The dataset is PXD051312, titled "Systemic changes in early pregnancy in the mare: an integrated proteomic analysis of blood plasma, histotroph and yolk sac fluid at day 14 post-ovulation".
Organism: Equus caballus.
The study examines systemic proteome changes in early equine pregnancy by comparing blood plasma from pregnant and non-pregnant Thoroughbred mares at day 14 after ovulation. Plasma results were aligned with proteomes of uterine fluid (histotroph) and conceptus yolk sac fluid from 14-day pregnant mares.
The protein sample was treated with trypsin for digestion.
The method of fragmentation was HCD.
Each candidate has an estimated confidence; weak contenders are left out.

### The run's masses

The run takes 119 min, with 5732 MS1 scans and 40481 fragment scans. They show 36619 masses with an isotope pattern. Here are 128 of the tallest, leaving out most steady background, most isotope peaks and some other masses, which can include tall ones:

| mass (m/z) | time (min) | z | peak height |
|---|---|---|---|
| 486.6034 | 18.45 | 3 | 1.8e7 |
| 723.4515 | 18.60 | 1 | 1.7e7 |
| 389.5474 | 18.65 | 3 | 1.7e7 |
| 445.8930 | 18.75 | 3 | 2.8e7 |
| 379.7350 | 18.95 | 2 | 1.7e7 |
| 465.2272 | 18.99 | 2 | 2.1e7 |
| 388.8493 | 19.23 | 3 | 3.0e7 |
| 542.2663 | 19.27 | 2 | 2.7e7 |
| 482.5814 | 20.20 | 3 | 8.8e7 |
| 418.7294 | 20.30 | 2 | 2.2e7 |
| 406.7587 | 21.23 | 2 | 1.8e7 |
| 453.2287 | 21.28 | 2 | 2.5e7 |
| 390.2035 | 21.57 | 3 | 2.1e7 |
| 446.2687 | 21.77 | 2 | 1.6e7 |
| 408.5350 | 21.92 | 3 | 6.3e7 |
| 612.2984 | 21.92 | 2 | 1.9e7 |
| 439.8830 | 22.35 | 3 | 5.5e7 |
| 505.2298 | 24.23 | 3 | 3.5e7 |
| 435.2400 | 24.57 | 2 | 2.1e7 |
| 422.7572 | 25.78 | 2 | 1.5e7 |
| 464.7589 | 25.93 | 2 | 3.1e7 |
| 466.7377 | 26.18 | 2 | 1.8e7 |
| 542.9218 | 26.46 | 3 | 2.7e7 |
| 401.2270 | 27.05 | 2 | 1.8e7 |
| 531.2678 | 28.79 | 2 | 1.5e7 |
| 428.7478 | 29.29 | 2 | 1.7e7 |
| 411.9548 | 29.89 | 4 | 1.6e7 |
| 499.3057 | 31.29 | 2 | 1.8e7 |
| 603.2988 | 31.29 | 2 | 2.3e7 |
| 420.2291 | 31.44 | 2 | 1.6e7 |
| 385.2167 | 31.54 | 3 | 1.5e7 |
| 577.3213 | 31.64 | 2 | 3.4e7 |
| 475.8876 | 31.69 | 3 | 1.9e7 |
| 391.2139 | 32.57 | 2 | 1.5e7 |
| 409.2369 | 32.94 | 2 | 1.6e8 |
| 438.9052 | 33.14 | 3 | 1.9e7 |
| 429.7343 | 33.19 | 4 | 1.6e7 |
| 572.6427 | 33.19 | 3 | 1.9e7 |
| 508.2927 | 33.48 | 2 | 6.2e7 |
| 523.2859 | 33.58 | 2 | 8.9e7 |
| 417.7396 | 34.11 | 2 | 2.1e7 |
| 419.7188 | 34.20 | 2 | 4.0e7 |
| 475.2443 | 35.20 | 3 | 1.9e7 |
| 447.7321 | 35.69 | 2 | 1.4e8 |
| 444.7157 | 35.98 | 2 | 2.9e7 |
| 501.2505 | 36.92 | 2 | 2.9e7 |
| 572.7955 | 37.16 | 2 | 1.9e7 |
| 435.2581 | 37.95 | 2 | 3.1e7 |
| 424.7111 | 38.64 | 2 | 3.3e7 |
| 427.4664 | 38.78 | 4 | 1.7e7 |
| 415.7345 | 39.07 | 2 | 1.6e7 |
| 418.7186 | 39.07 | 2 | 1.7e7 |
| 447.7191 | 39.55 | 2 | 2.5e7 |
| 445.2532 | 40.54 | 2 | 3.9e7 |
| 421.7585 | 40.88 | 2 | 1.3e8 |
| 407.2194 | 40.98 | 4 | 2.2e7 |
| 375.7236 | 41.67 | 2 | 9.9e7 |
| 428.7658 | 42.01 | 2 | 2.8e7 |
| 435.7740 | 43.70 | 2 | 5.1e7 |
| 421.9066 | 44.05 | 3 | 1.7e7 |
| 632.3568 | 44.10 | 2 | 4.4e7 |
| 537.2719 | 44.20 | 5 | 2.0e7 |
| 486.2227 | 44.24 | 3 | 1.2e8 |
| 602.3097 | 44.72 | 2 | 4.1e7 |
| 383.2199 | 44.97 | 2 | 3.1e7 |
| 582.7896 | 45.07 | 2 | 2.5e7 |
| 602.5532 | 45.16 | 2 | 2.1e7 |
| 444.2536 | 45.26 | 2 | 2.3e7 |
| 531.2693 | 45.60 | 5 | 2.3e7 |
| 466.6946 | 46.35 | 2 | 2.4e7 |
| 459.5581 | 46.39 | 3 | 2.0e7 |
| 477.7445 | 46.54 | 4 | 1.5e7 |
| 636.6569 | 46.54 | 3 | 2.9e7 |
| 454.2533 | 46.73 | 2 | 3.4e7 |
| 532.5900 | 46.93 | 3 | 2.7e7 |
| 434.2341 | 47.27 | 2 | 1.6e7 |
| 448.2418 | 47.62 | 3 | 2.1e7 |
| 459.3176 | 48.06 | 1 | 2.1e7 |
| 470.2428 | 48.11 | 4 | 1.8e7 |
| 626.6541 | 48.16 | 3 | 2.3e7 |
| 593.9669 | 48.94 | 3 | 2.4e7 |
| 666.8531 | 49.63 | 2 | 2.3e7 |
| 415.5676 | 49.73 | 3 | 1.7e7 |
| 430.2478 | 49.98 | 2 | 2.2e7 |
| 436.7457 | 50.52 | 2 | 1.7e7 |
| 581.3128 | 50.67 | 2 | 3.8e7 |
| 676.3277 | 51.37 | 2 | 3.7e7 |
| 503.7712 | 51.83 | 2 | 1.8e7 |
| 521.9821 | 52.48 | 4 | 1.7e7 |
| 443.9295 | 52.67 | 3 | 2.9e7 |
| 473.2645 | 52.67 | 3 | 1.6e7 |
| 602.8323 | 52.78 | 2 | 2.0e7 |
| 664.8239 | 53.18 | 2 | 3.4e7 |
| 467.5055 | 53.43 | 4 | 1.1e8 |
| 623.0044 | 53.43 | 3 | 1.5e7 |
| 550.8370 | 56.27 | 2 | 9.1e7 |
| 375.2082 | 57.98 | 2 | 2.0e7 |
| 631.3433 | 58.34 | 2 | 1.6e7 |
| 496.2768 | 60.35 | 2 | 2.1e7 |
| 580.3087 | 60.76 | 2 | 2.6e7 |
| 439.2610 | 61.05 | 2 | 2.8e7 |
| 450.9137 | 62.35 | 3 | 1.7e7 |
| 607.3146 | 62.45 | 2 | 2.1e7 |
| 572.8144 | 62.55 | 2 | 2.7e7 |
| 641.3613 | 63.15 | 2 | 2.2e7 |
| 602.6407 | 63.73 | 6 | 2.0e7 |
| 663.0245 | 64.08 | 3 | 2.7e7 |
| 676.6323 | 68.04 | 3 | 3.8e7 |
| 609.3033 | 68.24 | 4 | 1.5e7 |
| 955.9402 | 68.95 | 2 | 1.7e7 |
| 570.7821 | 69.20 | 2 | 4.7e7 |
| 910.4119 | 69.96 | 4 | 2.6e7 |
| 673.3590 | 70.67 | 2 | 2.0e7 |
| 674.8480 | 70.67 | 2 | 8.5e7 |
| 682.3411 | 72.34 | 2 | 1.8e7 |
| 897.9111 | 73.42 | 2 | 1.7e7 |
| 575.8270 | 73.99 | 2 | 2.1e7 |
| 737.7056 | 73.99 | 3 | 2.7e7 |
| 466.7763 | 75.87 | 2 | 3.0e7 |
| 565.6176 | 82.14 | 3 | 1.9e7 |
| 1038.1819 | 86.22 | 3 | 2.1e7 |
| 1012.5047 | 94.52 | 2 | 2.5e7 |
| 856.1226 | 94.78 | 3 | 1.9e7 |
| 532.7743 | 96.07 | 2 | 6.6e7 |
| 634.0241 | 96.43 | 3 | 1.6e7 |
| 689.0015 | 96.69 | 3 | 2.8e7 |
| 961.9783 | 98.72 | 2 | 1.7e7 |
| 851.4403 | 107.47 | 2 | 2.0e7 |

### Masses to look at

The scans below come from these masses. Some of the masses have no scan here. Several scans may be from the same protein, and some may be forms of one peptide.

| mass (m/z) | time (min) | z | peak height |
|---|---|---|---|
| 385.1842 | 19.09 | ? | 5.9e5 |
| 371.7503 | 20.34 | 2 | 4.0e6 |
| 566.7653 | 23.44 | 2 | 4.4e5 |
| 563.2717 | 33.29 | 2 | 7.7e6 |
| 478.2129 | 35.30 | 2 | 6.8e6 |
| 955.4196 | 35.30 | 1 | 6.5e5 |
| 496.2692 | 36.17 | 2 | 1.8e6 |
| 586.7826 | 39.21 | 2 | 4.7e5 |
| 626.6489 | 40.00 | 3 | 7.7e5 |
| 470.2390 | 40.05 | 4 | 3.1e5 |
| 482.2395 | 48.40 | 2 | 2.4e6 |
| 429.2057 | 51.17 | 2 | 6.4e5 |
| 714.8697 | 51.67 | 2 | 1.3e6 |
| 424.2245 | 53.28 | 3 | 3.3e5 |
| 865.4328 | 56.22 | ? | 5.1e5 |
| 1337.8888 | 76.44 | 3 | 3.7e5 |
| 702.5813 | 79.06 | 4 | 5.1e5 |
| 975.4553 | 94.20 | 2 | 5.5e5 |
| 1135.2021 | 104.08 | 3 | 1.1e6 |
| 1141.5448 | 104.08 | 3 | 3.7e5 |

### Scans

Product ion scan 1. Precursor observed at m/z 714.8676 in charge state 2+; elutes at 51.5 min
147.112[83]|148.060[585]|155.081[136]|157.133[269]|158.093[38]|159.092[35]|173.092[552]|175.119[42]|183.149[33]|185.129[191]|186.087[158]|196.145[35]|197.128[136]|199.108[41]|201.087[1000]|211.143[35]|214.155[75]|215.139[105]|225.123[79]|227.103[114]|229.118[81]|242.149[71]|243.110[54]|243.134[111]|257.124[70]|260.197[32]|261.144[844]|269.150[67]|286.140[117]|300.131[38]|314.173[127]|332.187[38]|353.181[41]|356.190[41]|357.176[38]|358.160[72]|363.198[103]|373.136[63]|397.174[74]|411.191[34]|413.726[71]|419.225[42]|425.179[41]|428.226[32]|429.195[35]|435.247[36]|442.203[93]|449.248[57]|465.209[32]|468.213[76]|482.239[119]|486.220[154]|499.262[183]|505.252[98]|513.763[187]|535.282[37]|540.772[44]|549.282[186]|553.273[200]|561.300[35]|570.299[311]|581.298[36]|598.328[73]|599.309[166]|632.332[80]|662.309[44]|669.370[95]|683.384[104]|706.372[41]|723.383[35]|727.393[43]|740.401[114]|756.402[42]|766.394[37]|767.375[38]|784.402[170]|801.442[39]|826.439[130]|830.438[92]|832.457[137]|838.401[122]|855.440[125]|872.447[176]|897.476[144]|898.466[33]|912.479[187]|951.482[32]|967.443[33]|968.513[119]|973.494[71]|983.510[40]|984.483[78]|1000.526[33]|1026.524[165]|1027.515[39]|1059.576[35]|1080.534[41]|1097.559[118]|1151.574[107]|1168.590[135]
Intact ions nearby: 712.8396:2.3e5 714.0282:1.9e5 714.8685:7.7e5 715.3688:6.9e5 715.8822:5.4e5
Peak assignments: -
Shortlist: unknown

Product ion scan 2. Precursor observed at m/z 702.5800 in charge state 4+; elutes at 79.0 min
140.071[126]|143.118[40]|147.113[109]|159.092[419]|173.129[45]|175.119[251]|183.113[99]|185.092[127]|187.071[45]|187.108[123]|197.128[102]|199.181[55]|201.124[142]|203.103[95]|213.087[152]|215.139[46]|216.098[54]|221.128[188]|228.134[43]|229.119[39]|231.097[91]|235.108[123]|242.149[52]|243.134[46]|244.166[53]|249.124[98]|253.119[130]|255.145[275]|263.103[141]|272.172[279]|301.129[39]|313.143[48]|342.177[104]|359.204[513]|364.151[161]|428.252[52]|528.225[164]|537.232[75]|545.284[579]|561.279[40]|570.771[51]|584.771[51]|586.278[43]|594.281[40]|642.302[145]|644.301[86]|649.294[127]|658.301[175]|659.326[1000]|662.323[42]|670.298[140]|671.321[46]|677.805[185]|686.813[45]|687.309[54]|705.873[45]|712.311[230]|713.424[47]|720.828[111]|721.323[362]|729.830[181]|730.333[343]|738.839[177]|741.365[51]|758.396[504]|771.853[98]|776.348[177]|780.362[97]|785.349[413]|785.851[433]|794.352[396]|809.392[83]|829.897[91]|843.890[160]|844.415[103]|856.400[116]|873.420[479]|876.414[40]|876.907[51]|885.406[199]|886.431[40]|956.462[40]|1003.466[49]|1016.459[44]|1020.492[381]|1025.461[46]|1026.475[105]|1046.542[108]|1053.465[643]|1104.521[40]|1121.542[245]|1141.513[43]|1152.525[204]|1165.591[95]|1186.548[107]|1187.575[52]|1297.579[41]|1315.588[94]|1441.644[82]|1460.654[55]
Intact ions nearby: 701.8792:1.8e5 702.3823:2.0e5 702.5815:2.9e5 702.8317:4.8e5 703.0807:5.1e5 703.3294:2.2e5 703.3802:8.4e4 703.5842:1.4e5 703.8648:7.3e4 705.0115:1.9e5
Peak assignments: y1 +R (175.119), y2 +P (272.172), y3 +S (359.204), y4 +W (545.284), y5 +N (659.326), y6 +V (758.396), y7 +D (873.420), y8 +F (1020.492), y9 +T (1121.542), y9²⁺ (561.279), b2 +ET (231.097), b9²⁺ (537.232), b10 +I (1186.548), b11 +E (1315.588), b11²⁺ (658.301), b12²⁺ +G (686.813), b13²⁺ +S (730.333), b14²⁺ +Q (794.352), b15²⁺ +V (843.890), b18²⁺ +TFD (1025.461), y2-NH3 (255.145), y3-NH3 (342.177), y5-NH3 (642.302), y6-NH3 (741.365), y7-NH3 (856.400), y8-NH3 (1003.466), y9-NH3 (1104.521), y20-NH3²⁺ (1187.575), b2-H2O (213.087), b9-H2O²⁺ (528.225), b10-H2O²⁺ (584.771), b11-H2O (1297.579), b11-H2O²⁺ (649.294), b12-H2O²⁺ (677.805), b13-H2O (1441.644), b13-H2O²⁺ (721.323), b14-H2O²⁺ (785.349), b14-NH3²⁺ (785.851), b16-H2O²⁺ (885.406), b18-H2O²⁺ (1016.459), a2 (203.103), internal-VT-CO (173.129), internal-VT-H2O (183.113), internal-SP (185.092), internal-AD (187.071), internal-VT (201.124), internal-EI-CO (215.139), internal-SQ (216.098), internal-TF-CO (221.128), internal-QV (228.134), internal-SF (235.108), internal-EI (243.134), internal-TF (249.124), internal-FD (263.103), internal-NW (301.129), internal-TFD (364.151), immonium W (159.092), b12²⁺ 13C (687.309)
Shortlist:
- ETADSFHREIEGSQVTFDVNWSPR, probability 99%

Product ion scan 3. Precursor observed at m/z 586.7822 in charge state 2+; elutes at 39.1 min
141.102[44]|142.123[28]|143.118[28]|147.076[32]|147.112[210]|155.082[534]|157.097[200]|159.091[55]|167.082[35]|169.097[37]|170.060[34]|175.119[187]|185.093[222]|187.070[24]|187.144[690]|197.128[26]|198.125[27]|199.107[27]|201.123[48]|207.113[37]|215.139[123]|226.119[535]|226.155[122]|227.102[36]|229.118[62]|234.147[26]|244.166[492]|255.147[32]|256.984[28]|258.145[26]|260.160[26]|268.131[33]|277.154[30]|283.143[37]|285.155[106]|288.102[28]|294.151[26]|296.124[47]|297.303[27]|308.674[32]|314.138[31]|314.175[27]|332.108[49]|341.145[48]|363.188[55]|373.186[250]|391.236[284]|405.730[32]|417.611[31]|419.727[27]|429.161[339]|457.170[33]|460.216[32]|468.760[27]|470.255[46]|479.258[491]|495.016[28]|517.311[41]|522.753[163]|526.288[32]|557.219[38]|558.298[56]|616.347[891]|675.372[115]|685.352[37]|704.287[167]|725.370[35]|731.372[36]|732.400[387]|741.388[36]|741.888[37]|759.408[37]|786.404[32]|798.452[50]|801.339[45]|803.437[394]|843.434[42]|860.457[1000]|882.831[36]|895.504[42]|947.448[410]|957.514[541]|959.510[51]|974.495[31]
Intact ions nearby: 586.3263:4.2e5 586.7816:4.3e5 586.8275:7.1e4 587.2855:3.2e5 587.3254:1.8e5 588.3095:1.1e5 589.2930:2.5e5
Peak assignments: y1 +K (147.112), y2 +P (244.166), y3 +F (391.236), y5 +PQ (616.347), y5²⁺ (308.674), y6 +D (731.372), y8 +SE (947.448), y9²⁺ +P (522.753), b3 +GAP (226.119), b6 +SED (557.219), y2-H2O (226.155), a3 (198.125), internal-SED (332.108), internal-DPQ (341.145), internal-PQF (373.186), internal-PSED (429.161)
Shortlist:
- GAPSEDPQFPK, probability 99%

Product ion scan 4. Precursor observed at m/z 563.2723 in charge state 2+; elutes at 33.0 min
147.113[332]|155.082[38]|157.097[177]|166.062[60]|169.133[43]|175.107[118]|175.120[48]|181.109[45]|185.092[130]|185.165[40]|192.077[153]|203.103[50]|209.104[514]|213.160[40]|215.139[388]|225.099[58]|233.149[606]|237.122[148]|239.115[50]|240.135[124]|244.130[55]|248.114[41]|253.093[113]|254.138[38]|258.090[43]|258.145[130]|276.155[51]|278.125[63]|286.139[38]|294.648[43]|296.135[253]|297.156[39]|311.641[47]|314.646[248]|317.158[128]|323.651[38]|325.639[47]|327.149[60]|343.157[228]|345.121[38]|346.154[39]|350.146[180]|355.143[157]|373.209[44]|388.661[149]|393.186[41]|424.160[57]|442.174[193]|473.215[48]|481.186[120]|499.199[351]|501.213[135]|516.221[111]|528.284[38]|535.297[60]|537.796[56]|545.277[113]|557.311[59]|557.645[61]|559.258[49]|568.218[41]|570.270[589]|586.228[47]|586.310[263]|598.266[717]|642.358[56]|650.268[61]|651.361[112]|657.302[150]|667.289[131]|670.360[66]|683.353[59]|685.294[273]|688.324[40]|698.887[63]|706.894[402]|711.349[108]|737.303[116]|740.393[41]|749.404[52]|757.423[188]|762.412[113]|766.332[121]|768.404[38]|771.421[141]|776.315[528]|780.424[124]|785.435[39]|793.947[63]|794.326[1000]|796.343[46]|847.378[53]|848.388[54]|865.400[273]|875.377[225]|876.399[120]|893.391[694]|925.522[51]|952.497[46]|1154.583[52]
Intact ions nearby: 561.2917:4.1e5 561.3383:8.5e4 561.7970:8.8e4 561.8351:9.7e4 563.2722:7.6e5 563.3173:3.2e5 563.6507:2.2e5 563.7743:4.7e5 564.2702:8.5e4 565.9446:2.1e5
Peak assignments: y2 +LT (233.149), b2 +AH (209.104), b3 +S (296.135), b4 +P (393.186), b6 +PC(cam) (650.268), b6²⁺ (325.639), b7 +S (737.303), b8 +G (794.326), b9 +V (893.391), y2-H2O (215.139), b3-H2O (278.125), b8-H2O (776.315), b8-H2O²⁺ (388.661), b9-H2O (875.377), a2 (181.109), a8 (766.332), a9 (865.400), internal-SGV (244.130), internal-PC(cam)S (345.121), internal-PPC(cam) (355.143), internal-SPPC(cam) (442.174), internal-PPC(cam)SG (499.199), internal-PC(cam)SGV (501.213), internal-PPC(cam)SGV (598.266)
Shortlist:
- AHSPPC(cam)SGVLT, probability 99%

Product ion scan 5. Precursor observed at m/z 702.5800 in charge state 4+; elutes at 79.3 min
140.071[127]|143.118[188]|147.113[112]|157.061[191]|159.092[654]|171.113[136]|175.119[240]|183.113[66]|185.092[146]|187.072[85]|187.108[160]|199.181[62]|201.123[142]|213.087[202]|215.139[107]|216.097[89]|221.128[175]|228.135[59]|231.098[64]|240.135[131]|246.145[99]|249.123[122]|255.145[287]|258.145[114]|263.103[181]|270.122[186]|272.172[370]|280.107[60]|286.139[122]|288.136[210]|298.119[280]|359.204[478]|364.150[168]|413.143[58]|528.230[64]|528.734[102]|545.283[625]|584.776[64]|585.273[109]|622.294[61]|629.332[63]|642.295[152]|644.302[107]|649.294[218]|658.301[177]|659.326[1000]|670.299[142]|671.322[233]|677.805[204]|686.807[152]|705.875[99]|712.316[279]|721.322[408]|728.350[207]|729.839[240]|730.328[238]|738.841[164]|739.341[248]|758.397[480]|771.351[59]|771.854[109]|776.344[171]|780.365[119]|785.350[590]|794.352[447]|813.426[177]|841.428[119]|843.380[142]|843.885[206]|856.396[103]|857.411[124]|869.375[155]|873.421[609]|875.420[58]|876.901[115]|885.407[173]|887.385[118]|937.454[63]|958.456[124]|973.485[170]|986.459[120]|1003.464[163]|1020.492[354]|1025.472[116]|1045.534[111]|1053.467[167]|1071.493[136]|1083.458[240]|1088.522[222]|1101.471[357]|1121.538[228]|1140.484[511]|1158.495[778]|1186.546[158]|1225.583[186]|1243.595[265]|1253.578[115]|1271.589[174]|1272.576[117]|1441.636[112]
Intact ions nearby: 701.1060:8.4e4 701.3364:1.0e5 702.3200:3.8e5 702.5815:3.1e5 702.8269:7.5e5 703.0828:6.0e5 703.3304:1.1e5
Same precursor as scan 2 and at about the same time. Recurring here: that scan's y2, y3, y4, y5, y6, y7, y8 and y9.
Peak assignments: y1 +R (175.119), y2 +P (272.172), y3 +S (359.204), y4 +W (545.283), y5 +N (659.326), y6 +V (758.397), y7 +D (873.421), y8 +F (1020.492), y9 +T (1121.538), y21²⁺ (1253.578), b2 +ET (231.098), b10 (1186.546), b11²⁺ +E (658.301), b12²⁺ +G (686.807), b13²⁺ +S (730.328), b14²⁺ +Q (794.352), b15²⁺ +V (843.885), b18²⁺ +TFD (1025.472), y2-NH3 (255.145), y5-NH3 (642.295), y7-NH3 (856.396), y8-NH3 (1003.464), b2-H2O (213.087), b9-H2O²⁺ (528.230), b10-H2O²⁺ (584.776), b10-NH3²⁺ (585.273), b11-H2O²⁺ (649.294), b12-H2O²⁺ (677.805), b13-H2O (1441.636), b13-H2O²⁺ (721.322), b14-H2O²⁺ (785.350), b16-H2O²⁺ (885.407), internal-VT-H2O (183.113), internal-SP (185.092), internal-AD (187.072), internal-VT (201.123), internal-SQ (216.097), internal-TF-CO (221.128), internal-QV (228.135), internal-TF (249.123), internal-FD (263.103), internal-TFD (364.150), immonium W (159.092)
Shortlist:
- ETADSFHREIEGSQVTFDVNWSPR, probability 99%

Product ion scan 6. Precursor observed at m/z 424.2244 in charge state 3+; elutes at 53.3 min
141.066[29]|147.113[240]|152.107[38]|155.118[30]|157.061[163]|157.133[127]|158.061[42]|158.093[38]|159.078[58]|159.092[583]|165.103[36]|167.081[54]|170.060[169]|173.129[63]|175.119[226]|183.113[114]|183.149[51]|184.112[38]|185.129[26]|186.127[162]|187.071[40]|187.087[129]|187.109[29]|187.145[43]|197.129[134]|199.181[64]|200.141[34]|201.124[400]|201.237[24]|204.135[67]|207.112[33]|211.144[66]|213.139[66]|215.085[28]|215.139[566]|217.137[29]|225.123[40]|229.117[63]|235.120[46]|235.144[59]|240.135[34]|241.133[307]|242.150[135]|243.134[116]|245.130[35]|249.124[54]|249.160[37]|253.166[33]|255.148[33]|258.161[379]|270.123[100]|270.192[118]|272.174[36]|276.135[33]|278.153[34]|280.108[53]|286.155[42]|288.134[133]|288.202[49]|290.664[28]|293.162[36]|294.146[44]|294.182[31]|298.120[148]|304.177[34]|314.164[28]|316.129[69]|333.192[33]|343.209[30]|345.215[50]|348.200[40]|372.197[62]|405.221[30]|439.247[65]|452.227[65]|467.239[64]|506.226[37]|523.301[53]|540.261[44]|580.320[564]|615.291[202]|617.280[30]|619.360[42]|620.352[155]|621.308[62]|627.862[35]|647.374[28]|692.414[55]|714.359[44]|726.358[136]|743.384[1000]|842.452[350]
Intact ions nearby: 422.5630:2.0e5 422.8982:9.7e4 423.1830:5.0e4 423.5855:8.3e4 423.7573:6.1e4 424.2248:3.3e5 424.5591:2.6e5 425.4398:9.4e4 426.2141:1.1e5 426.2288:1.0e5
Peak assignments: y1 +K (147.113), y2 +G (204.135), y4 +YR (523.301), y5 +G (580.320), y5²⁺ (290.664), y6 +Y (743.384), y6²⁺ (372.197), y7 +V (842.452), b2 +LE (243.134), y2-NH3 (187.109), y3-NH3 (343.209), y6-NH3 (726.358), b2-H2O (225.123), a2 (215.139), internal-YGYR (540.261), immonium W (159.092)
Shortlist:
- LEWVYGYRGK, probability 99%

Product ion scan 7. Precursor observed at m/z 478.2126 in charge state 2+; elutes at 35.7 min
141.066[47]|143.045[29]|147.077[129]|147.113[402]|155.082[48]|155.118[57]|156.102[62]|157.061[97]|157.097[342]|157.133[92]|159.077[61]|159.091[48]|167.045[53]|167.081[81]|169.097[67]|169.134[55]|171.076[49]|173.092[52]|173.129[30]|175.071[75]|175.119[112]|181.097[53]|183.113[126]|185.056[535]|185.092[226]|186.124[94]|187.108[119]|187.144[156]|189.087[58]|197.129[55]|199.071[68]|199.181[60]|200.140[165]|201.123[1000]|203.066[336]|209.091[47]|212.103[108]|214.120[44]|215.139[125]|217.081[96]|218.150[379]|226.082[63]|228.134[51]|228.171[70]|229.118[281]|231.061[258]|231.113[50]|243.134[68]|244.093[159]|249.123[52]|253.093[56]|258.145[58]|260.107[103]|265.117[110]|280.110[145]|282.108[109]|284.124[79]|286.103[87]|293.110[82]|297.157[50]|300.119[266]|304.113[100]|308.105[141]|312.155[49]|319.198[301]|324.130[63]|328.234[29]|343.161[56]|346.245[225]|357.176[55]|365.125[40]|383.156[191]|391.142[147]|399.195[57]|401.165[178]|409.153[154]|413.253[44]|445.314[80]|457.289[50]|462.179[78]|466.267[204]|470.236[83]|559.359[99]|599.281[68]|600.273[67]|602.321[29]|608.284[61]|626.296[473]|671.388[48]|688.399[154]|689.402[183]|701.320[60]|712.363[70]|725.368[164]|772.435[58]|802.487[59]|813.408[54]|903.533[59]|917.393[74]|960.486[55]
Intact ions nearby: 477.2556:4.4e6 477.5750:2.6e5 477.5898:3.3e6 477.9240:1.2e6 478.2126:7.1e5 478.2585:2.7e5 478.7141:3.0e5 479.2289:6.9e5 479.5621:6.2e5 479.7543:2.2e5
Peak assignments: y1 +K (147.113), y2 +A (218.150), y3 +T (319.198), y4 +F (466.267), y5 +C(cam) (626.296), y6 +V (725.368), b2 +DD (231.061), y2-H2O (200.140), y2-NH3 (201.123), y5-H2O (608.284), a2 (203.066), internal-C(cam)FT-H2O (391.142), internal-C(cam)FT (409.153)
Shortlist:
- DDVC(cam)FTAK, probability 99%

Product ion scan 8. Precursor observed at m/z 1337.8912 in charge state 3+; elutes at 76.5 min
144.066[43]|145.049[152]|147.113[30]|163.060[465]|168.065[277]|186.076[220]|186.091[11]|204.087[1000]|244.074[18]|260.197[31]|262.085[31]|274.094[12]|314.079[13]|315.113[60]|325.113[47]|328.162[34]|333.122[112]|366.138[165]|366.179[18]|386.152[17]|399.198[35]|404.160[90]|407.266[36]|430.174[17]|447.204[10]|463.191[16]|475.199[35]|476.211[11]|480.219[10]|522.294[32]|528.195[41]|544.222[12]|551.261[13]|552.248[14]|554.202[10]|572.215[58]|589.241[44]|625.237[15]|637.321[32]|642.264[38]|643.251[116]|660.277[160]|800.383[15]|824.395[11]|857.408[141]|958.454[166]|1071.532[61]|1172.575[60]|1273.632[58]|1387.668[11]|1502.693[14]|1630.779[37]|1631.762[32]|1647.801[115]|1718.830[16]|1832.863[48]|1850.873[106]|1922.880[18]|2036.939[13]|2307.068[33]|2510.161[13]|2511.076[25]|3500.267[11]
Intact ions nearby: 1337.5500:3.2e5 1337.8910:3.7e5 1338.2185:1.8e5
Peak assignments: y1 +K (147.113), y2 +I (260.197), y3 +F (407.266), y4 +D (522.294), y5 +D (637.321), y6 +Y (800.383), y7 +G (857.408), y8 +T (958.454), y9 +L (1071.532), y10 +T (1172.575), y11 +T (1273.632), y12 +N (1387.668), y14 +PY (1647.801), y14²⁺ (824.395), y15 +A (1718.830), y16 +N (1832.863), b2 +C(cam)T (262.085), b3 +A (333.122), b4 +A (404.160), b5 +A (475.199), b6 +N (589.241), b7 +A (660.277), y14-NH3 (1630.779), b2-H2O (244.074), b3-H2O (315.113), b4-H2O (386.152), b6-NH3 (572.215), b7-H2O (642.264), b7-NH3 (643.251), a5 (447.204), HexNAc fragment (144.066), HexNAc-2H2O (168.065), HexNAc-H2O (186.076), HexNAc (204.087), HexHexNAc (366.138), Hex2HexNAc (528.195), Y0 (2307.068), Y1 (2510.161), internal-AAAN (328.162), internal-PYNT (476.211)
Shortlist:
- C(cam)TAAANAPYN(HexNAc2Hex8)TTLTGYDDFIK selected as M+2, probability 90%

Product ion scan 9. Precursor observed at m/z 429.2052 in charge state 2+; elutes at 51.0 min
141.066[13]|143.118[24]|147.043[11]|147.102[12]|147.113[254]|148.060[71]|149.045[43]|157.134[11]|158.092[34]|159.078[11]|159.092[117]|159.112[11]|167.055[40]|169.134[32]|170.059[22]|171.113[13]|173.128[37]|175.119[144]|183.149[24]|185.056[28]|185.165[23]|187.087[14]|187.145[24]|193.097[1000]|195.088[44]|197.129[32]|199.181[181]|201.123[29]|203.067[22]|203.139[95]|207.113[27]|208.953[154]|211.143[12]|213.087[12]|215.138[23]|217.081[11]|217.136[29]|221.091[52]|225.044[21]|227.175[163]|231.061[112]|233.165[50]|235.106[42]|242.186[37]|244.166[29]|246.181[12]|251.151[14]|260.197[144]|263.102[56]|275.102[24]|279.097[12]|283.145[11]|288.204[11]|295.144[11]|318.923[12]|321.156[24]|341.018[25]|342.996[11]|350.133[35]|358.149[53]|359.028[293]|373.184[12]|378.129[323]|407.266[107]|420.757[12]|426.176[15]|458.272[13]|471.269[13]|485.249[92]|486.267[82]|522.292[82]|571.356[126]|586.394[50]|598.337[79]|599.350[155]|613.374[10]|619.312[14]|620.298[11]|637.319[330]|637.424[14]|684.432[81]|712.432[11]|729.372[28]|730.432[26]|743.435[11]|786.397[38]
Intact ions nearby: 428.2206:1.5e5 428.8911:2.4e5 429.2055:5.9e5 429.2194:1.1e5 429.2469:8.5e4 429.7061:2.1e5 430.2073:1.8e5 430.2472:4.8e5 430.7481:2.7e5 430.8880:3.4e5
Peak assignments: y1 +K (147.113), y2 +I (260.197), y3 +F (407.266), y4 +D (522.292), y5 +D (637.319), b2 +GY (221.091), y2-H2O (242.186), y5-H2O (619.312), y5-NH3 (620.298), a2 (193.097), internal-DDF (378.129)
Shortlist:
- GYDDFIK, probability 98%

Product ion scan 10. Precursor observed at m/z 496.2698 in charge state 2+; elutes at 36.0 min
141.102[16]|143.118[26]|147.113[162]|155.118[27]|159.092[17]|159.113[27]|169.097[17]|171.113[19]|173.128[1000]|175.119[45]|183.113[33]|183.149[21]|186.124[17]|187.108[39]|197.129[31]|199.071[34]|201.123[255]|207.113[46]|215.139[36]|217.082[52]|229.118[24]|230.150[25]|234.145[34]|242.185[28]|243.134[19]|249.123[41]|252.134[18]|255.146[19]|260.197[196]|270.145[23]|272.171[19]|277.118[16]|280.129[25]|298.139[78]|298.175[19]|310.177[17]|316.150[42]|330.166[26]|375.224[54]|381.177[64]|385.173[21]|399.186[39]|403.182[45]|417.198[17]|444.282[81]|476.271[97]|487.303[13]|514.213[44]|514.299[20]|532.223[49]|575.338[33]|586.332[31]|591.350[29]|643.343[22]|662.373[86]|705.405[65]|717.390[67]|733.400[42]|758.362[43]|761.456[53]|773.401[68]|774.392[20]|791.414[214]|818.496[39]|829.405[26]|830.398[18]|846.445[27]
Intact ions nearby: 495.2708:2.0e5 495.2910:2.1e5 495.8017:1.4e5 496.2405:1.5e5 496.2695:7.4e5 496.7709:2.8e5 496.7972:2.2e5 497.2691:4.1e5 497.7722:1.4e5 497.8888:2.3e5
Peak assignments: y1 +K (147.113), y2 +I (260.197), y3 +D (375.224), y4 +T (476.271), y5 +V (575.338), y6 +S (662.373), y7 +E (791.414), b2 +TV (201.123), b3 +E (330.166), b4 +S (417.198), y2-H2O (242.185), y7-H2O (773.401), y7-NH3 (774.392), b2-H2O (183.113), b4-H2O (399.186), a2 (173.128), internal-SV-CO (159.113), internal-SV-H2O (169.097), internal-SV (187.108), internal-ES-H2O (199.071), internal-ES (217.082), internal-VE (229.118), internal-VES-H2O (298.139), internal-VES (316.150), internal-SVTD (403.182)
Shortlist:
- TVESVTDIK, probability 99%

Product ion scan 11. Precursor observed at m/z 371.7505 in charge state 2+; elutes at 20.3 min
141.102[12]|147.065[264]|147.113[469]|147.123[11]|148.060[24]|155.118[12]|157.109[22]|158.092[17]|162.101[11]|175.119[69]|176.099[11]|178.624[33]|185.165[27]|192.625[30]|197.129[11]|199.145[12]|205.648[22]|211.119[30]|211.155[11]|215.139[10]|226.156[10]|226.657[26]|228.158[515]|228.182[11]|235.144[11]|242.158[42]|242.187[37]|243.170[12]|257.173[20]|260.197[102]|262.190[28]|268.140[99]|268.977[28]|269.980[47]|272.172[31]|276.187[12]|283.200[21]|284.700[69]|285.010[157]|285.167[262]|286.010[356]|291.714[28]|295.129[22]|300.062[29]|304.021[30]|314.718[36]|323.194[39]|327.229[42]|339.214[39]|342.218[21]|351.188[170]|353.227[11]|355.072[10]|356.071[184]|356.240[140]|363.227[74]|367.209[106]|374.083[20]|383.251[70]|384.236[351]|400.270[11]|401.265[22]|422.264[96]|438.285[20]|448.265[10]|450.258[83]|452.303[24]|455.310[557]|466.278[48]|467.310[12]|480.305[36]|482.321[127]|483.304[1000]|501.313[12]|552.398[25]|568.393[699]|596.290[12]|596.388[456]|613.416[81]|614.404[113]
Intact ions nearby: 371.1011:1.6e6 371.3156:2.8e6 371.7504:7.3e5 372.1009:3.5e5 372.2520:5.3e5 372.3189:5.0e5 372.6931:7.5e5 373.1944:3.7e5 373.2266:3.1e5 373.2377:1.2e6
Peak assignments: y1 +K (147.113), y2 +L (260.197), b3 +GAR (285.167), b4 +V (384.236), b5 +V (483.304), b5²⁺ (242.158), b6 +L (596.388), y2-H2O (242.187), y2-NH3 (243.170), b3-NH3 (268.140), b4-NH3 (367.209), b5-NH3 (466.278), a3 (257.173), a4 (356.240), a5 (455.310), a6 (568.393)
Shortlist:
- GARVVLK, probability 80%
- something unlisted, probability 20%

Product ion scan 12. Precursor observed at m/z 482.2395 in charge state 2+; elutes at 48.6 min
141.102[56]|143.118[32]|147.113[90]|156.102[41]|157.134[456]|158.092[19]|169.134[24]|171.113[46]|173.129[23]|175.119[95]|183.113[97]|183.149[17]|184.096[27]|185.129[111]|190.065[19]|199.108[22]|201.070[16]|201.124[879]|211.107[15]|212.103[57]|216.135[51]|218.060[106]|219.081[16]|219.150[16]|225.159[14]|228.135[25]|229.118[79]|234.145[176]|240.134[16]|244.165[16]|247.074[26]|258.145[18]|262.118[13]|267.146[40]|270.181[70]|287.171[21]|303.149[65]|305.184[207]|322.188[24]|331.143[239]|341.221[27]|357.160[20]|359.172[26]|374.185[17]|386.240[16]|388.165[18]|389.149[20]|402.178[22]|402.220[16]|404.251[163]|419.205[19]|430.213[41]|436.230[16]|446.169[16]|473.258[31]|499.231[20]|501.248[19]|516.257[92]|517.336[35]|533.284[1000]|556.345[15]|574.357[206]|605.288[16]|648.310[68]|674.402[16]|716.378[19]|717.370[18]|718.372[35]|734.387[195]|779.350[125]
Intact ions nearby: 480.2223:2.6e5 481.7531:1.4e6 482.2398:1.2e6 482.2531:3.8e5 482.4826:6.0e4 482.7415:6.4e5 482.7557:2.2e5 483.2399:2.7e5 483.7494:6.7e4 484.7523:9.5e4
Peak assignments: y1 +R (175.119), y2 +F (322.188), y3 +N (436.230), y4 +P (533.284), y4²⁺ (267.146), y5 +D (648.310), y6 +M (779.350), b2 +AI (185.129), y1-NH3 (158.092), y3-NH3 (419.205), y4-NH3 (516.257), a2 (157.134), internal-PNF (359.172)
Shortlist:
- AIMDPNFR, probability 99%

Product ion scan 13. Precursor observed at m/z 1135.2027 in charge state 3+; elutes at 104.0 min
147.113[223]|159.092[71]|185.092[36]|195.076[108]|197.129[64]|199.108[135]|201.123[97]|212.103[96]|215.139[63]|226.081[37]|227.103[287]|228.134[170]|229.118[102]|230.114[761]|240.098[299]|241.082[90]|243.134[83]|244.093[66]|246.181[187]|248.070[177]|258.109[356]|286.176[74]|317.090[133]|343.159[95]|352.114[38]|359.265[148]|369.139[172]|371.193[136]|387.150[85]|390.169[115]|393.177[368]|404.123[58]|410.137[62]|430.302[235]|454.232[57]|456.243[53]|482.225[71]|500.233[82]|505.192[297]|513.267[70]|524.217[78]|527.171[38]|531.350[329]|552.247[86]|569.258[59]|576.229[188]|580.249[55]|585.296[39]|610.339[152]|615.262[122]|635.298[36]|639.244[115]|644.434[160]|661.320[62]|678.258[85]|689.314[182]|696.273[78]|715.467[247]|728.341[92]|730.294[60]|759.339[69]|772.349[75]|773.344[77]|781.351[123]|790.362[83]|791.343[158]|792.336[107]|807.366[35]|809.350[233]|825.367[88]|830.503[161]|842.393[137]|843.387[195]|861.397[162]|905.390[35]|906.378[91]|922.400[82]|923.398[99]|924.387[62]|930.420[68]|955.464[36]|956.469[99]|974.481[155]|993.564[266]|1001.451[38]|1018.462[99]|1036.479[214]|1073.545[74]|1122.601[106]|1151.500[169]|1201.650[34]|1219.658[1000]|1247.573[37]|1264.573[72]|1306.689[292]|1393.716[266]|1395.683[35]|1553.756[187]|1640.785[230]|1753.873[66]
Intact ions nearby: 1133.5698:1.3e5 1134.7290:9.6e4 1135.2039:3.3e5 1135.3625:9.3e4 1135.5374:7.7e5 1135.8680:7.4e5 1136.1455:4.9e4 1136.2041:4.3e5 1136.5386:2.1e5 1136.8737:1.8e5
Peak assignments: y1 +K (147.113), y2 +V (246.181), y3 +L (359.265), y4 +A (430.302), y5 +T (531.350), y6 +L (644.434), y7 +A (715.467), y8 +D (830.503), y9 +Y (993.564), y10 +E (1122.601), y11 +P (1219.658), y11²⁺ (610.339), y12 +S (1306.689), y13 +S (1393.716), y14 +C(cam) (1553.756), y15 +S (1640.785), y16 +L (1753.873), b2 +TQ (230.114), b3 +Y (393.177), b4 +M (524.217), b5 +D (639.244), b6 +G (696.273), b7 +I (809.350), b8 +N (923.398), b9 +L (1036.479), b10 +D (1151.500), b11 +I (1264.573), y11-H2O (1201.650), b2-H2O (212.103), b6-H2O (678.258), b7-H2O (791.343), b8-H2O (905.390), b8-NH3 (906.378), b9-H2O (1018.462), b11-NH3 (1247.573), a7 (781.351), internal-SP (185.092), internal-LT-H2O (197.129), internal-PE-CO (199.108), internal-LS (201.123), internal-LT (215.139), internal-PE (227.103), internal-IN (228.134), internal-LD (229.118), internal-EQ-H2O (240.098), internal-IE (243.134), internal-SC(cam) (248.070), internal-EQ (258.109), internal-ALT (286.176), internal-NLD (343.159), internal-EQE-H2O (369.139), internal-IEQ (371.193), internal-EQE (387.150), internal-PEY (390.169), internal-YMD (410.137), internal-INLD (456.243), internal-IEQE (500.233), internal-PEYD (505.192), internal-PEYDA (576.229), internal-PEYDAL (689.314)
Shortlist:
- TQYMDGINLDIEQELSC(cam)SSPEYDALTALVK, probability 99%

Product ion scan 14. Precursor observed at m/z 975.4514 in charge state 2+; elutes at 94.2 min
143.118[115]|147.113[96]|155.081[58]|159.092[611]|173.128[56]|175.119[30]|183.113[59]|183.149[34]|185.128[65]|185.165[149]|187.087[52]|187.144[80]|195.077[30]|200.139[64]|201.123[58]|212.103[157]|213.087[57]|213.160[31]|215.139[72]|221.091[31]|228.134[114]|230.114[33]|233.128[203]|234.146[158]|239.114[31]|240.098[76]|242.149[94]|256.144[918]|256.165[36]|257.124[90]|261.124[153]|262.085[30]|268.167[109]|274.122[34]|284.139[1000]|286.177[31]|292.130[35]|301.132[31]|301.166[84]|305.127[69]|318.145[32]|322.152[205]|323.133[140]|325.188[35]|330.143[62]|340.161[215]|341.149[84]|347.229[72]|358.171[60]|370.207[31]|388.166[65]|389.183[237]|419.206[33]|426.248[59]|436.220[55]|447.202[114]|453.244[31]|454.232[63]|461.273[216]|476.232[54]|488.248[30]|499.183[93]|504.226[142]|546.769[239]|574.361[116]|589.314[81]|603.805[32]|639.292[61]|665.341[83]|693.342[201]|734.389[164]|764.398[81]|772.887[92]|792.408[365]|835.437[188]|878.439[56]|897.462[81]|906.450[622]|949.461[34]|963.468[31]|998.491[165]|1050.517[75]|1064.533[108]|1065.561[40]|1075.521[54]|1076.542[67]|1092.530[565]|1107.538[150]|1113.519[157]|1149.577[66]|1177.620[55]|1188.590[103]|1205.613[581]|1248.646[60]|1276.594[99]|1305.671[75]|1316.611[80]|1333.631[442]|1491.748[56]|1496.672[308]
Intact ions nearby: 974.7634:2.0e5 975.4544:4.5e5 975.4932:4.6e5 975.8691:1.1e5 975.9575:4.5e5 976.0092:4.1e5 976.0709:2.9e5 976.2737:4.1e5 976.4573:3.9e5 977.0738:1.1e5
Peak assignments: y1 +K (147.113), y2 +S (234.146), y3 +L (347.229), y4 +N (461.273), y5 +L (574.361), y6 +C(cam) (734.389), y7 +T (835.437), y8 +Y (998.491), y9 +D (1113.519), y10 +Y (1276.594), y12 +YG (1496.672), b3 +GLP (268.167), a2 (143.118), internal-C(cam)LN (388.166), internal-PWY (447.202), internal-YGYD (499.183), internal-PWYG (504.226), immonium W (159.092)
Shortlist:
- GLPWYGYDYTC(cam)LNLSK, probability 90%

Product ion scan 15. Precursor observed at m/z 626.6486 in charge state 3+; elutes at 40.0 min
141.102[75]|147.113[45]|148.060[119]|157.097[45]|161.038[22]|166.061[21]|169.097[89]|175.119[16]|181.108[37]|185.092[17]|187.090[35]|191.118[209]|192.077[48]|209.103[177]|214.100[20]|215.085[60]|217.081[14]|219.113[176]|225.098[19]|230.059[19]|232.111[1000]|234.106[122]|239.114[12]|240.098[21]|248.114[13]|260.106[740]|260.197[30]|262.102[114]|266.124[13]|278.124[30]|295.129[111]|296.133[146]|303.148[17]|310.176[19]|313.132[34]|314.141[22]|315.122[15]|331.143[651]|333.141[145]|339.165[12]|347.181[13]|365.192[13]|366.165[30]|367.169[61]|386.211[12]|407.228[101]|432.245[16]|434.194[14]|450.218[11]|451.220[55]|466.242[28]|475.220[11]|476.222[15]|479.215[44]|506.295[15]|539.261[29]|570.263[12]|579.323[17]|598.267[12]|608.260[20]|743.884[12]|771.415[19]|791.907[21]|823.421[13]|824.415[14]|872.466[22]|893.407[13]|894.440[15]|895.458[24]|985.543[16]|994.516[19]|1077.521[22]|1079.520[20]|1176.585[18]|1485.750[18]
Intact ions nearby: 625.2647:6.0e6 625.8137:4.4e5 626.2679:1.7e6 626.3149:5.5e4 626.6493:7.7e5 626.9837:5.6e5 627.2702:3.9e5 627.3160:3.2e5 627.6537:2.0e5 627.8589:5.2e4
Compared with scan 4, the neutral mass is about 752.39 Da heavier. The peaks in common include that scan's b2 and b3. Shifted by that mass: that scan's y2 to 985.543 (y8 here).
Peak assignments: y1 +K (147.113), y2 +Y (310.176), y3 +P (407.228), y4 +V (506.295), y6 +HQ (771.415), y6²⁺ (386.211), y7 +T (872.466), y8 +L (985.543), y13 (1485.750), y14²⁺ +P (791.907), b2 +AH (209.103), b3 +S (296.133), b3-H2O (278.124), a2 (181.108)
Shortlist:
- AHSPPC(cam)SGVLTHQVPYK, probability 90%

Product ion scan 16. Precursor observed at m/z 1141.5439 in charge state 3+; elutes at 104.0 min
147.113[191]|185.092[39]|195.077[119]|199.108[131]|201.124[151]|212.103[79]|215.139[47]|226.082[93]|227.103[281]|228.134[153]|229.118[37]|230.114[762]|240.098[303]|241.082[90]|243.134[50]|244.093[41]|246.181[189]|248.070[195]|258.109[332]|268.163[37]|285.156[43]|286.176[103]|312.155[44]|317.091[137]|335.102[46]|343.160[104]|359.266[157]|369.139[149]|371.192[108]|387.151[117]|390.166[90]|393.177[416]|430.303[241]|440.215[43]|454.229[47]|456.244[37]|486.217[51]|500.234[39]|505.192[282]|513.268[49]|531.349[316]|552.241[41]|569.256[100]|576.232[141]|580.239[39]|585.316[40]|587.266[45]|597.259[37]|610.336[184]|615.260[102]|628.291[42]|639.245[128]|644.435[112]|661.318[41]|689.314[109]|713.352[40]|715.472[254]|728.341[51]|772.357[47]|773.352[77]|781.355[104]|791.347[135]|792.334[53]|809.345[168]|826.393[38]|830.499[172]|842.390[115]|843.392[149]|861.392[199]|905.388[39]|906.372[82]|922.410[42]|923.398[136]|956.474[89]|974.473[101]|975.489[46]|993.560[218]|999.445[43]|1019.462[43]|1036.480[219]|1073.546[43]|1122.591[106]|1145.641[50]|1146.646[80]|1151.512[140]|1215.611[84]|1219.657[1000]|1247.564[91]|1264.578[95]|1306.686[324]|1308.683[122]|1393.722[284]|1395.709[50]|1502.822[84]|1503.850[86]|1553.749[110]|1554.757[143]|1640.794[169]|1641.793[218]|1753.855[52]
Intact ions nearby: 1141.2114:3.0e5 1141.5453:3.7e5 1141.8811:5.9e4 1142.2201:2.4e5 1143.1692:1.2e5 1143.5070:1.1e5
Peak assignments: y1 +K (147.113), y2 +V (246.181), y3 +L (359.266), y4 +A (430.303), y5 +T (531.349), y6 +L (644.435), y7 +A (715.472), y8 +D (830.499), y9 +Y (993.560), y11 +PE (1219.657), y11²⁺ (610.336), y12 +S (1306.686), y13 +S (1393.722), y14 +C(cam) (1553.749), y15 +S (1640.794), y16 +L (1753.855), b2 +TQ (230.114), b3 +Y (393.177), b2-H2O (212.103), internal-SP (185.092), internal-PE-CO (199.108), internal-LS (201.124), internal-LT (215.139), internal-PE (227.103), internal-IN (228.134), internal-LD (229.118), internal-EQ-H2O (240.098), internal-IE (243.134), internal-SC(cam) (248.070), internal-EQ (258.109), internal-ALT-H2O (268.163), internal-GIN (285.156), internal-ALT (286.176), internal-SC(cam)S-H2O (317.091), internal-SC(cam)S (335.102), internal-NLD (343.160), internal-EQE-H2O (369.139), internal-IEQ (371.192), internal-EQE (387.151), internal-PEY (390.166), internal-INLD (456.244), internal-DIEQ (486.217), internal-IEQE (500.234), internal-PEYD (505.192), internal-PEYDA (576.232), internal-PEYDAL (689.314), y14 13C (1554.757), y15 13C (1641.793)
Shortlist:
- TQYM(ox)DGINLDIEQELSC(cam)SSPEYDALTALVK selected as M+3, probability 85%
- something unlisted, probability 15%

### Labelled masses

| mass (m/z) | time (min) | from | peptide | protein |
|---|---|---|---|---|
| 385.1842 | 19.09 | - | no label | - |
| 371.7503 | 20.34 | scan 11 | GARVVLK (uncertain) | CTBS, if the peptide is right |
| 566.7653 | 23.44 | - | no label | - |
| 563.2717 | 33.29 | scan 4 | AHSPPC(cam)SGVLT | CTBS |
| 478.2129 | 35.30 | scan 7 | DDVC(cam)FTAK | CTBS |
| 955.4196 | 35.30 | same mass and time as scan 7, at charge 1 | DDVC(cam)FTAK | CTBS |
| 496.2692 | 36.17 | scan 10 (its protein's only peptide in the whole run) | TVESVTDIK | LAMP1 (rests on one peptide) |
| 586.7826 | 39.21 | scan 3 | GAPSEDPQFPK | QSOX1 |
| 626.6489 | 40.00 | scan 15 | AHSPPC(cam)SGVLTHQVPYK | CTBS |
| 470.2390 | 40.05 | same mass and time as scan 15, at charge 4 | AHSPPC(cam)SGVLTHQVPYK | CTBS |
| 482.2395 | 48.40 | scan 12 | AIMDPNFR | CTBS |
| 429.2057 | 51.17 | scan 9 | GYDDFIK | CTBS |
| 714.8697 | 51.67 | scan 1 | no label | - |
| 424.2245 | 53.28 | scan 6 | LEWVYGYRGK | EML4 |
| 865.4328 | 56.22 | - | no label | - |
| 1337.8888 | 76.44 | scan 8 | C(cam)TAAANAPYN(HexNAc2Hex8)TTLTGYDDFIK selected as M+2 | CTBS |
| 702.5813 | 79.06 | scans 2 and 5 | ETADSFHREIEGSQVTFDVNWSPR | CTBS |
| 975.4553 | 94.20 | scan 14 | GLPWYGYDYTC(cam)LNLSK | CTBS |
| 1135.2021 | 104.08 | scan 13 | TQYMDGINLDIEQELSC(cam)SSPEYDALTALVK | CTBS |
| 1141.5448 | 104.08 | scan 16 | TQYM(ox)DGINLDIEQELSC(cam)SSPEYDALTALVK selected as M+3 | CTBS |

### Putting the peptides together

- Scans 2, 4, 5, 7, 8, 9, 12, 13, 14, 15 and 16: 9 peptides of Di-N-acetylchitobiase (CTBS, F6TSN2). These scans cover residues 111-118, 131-184, 217-237 and 248-288 of its 378 residues. Scan 11 may belong here too.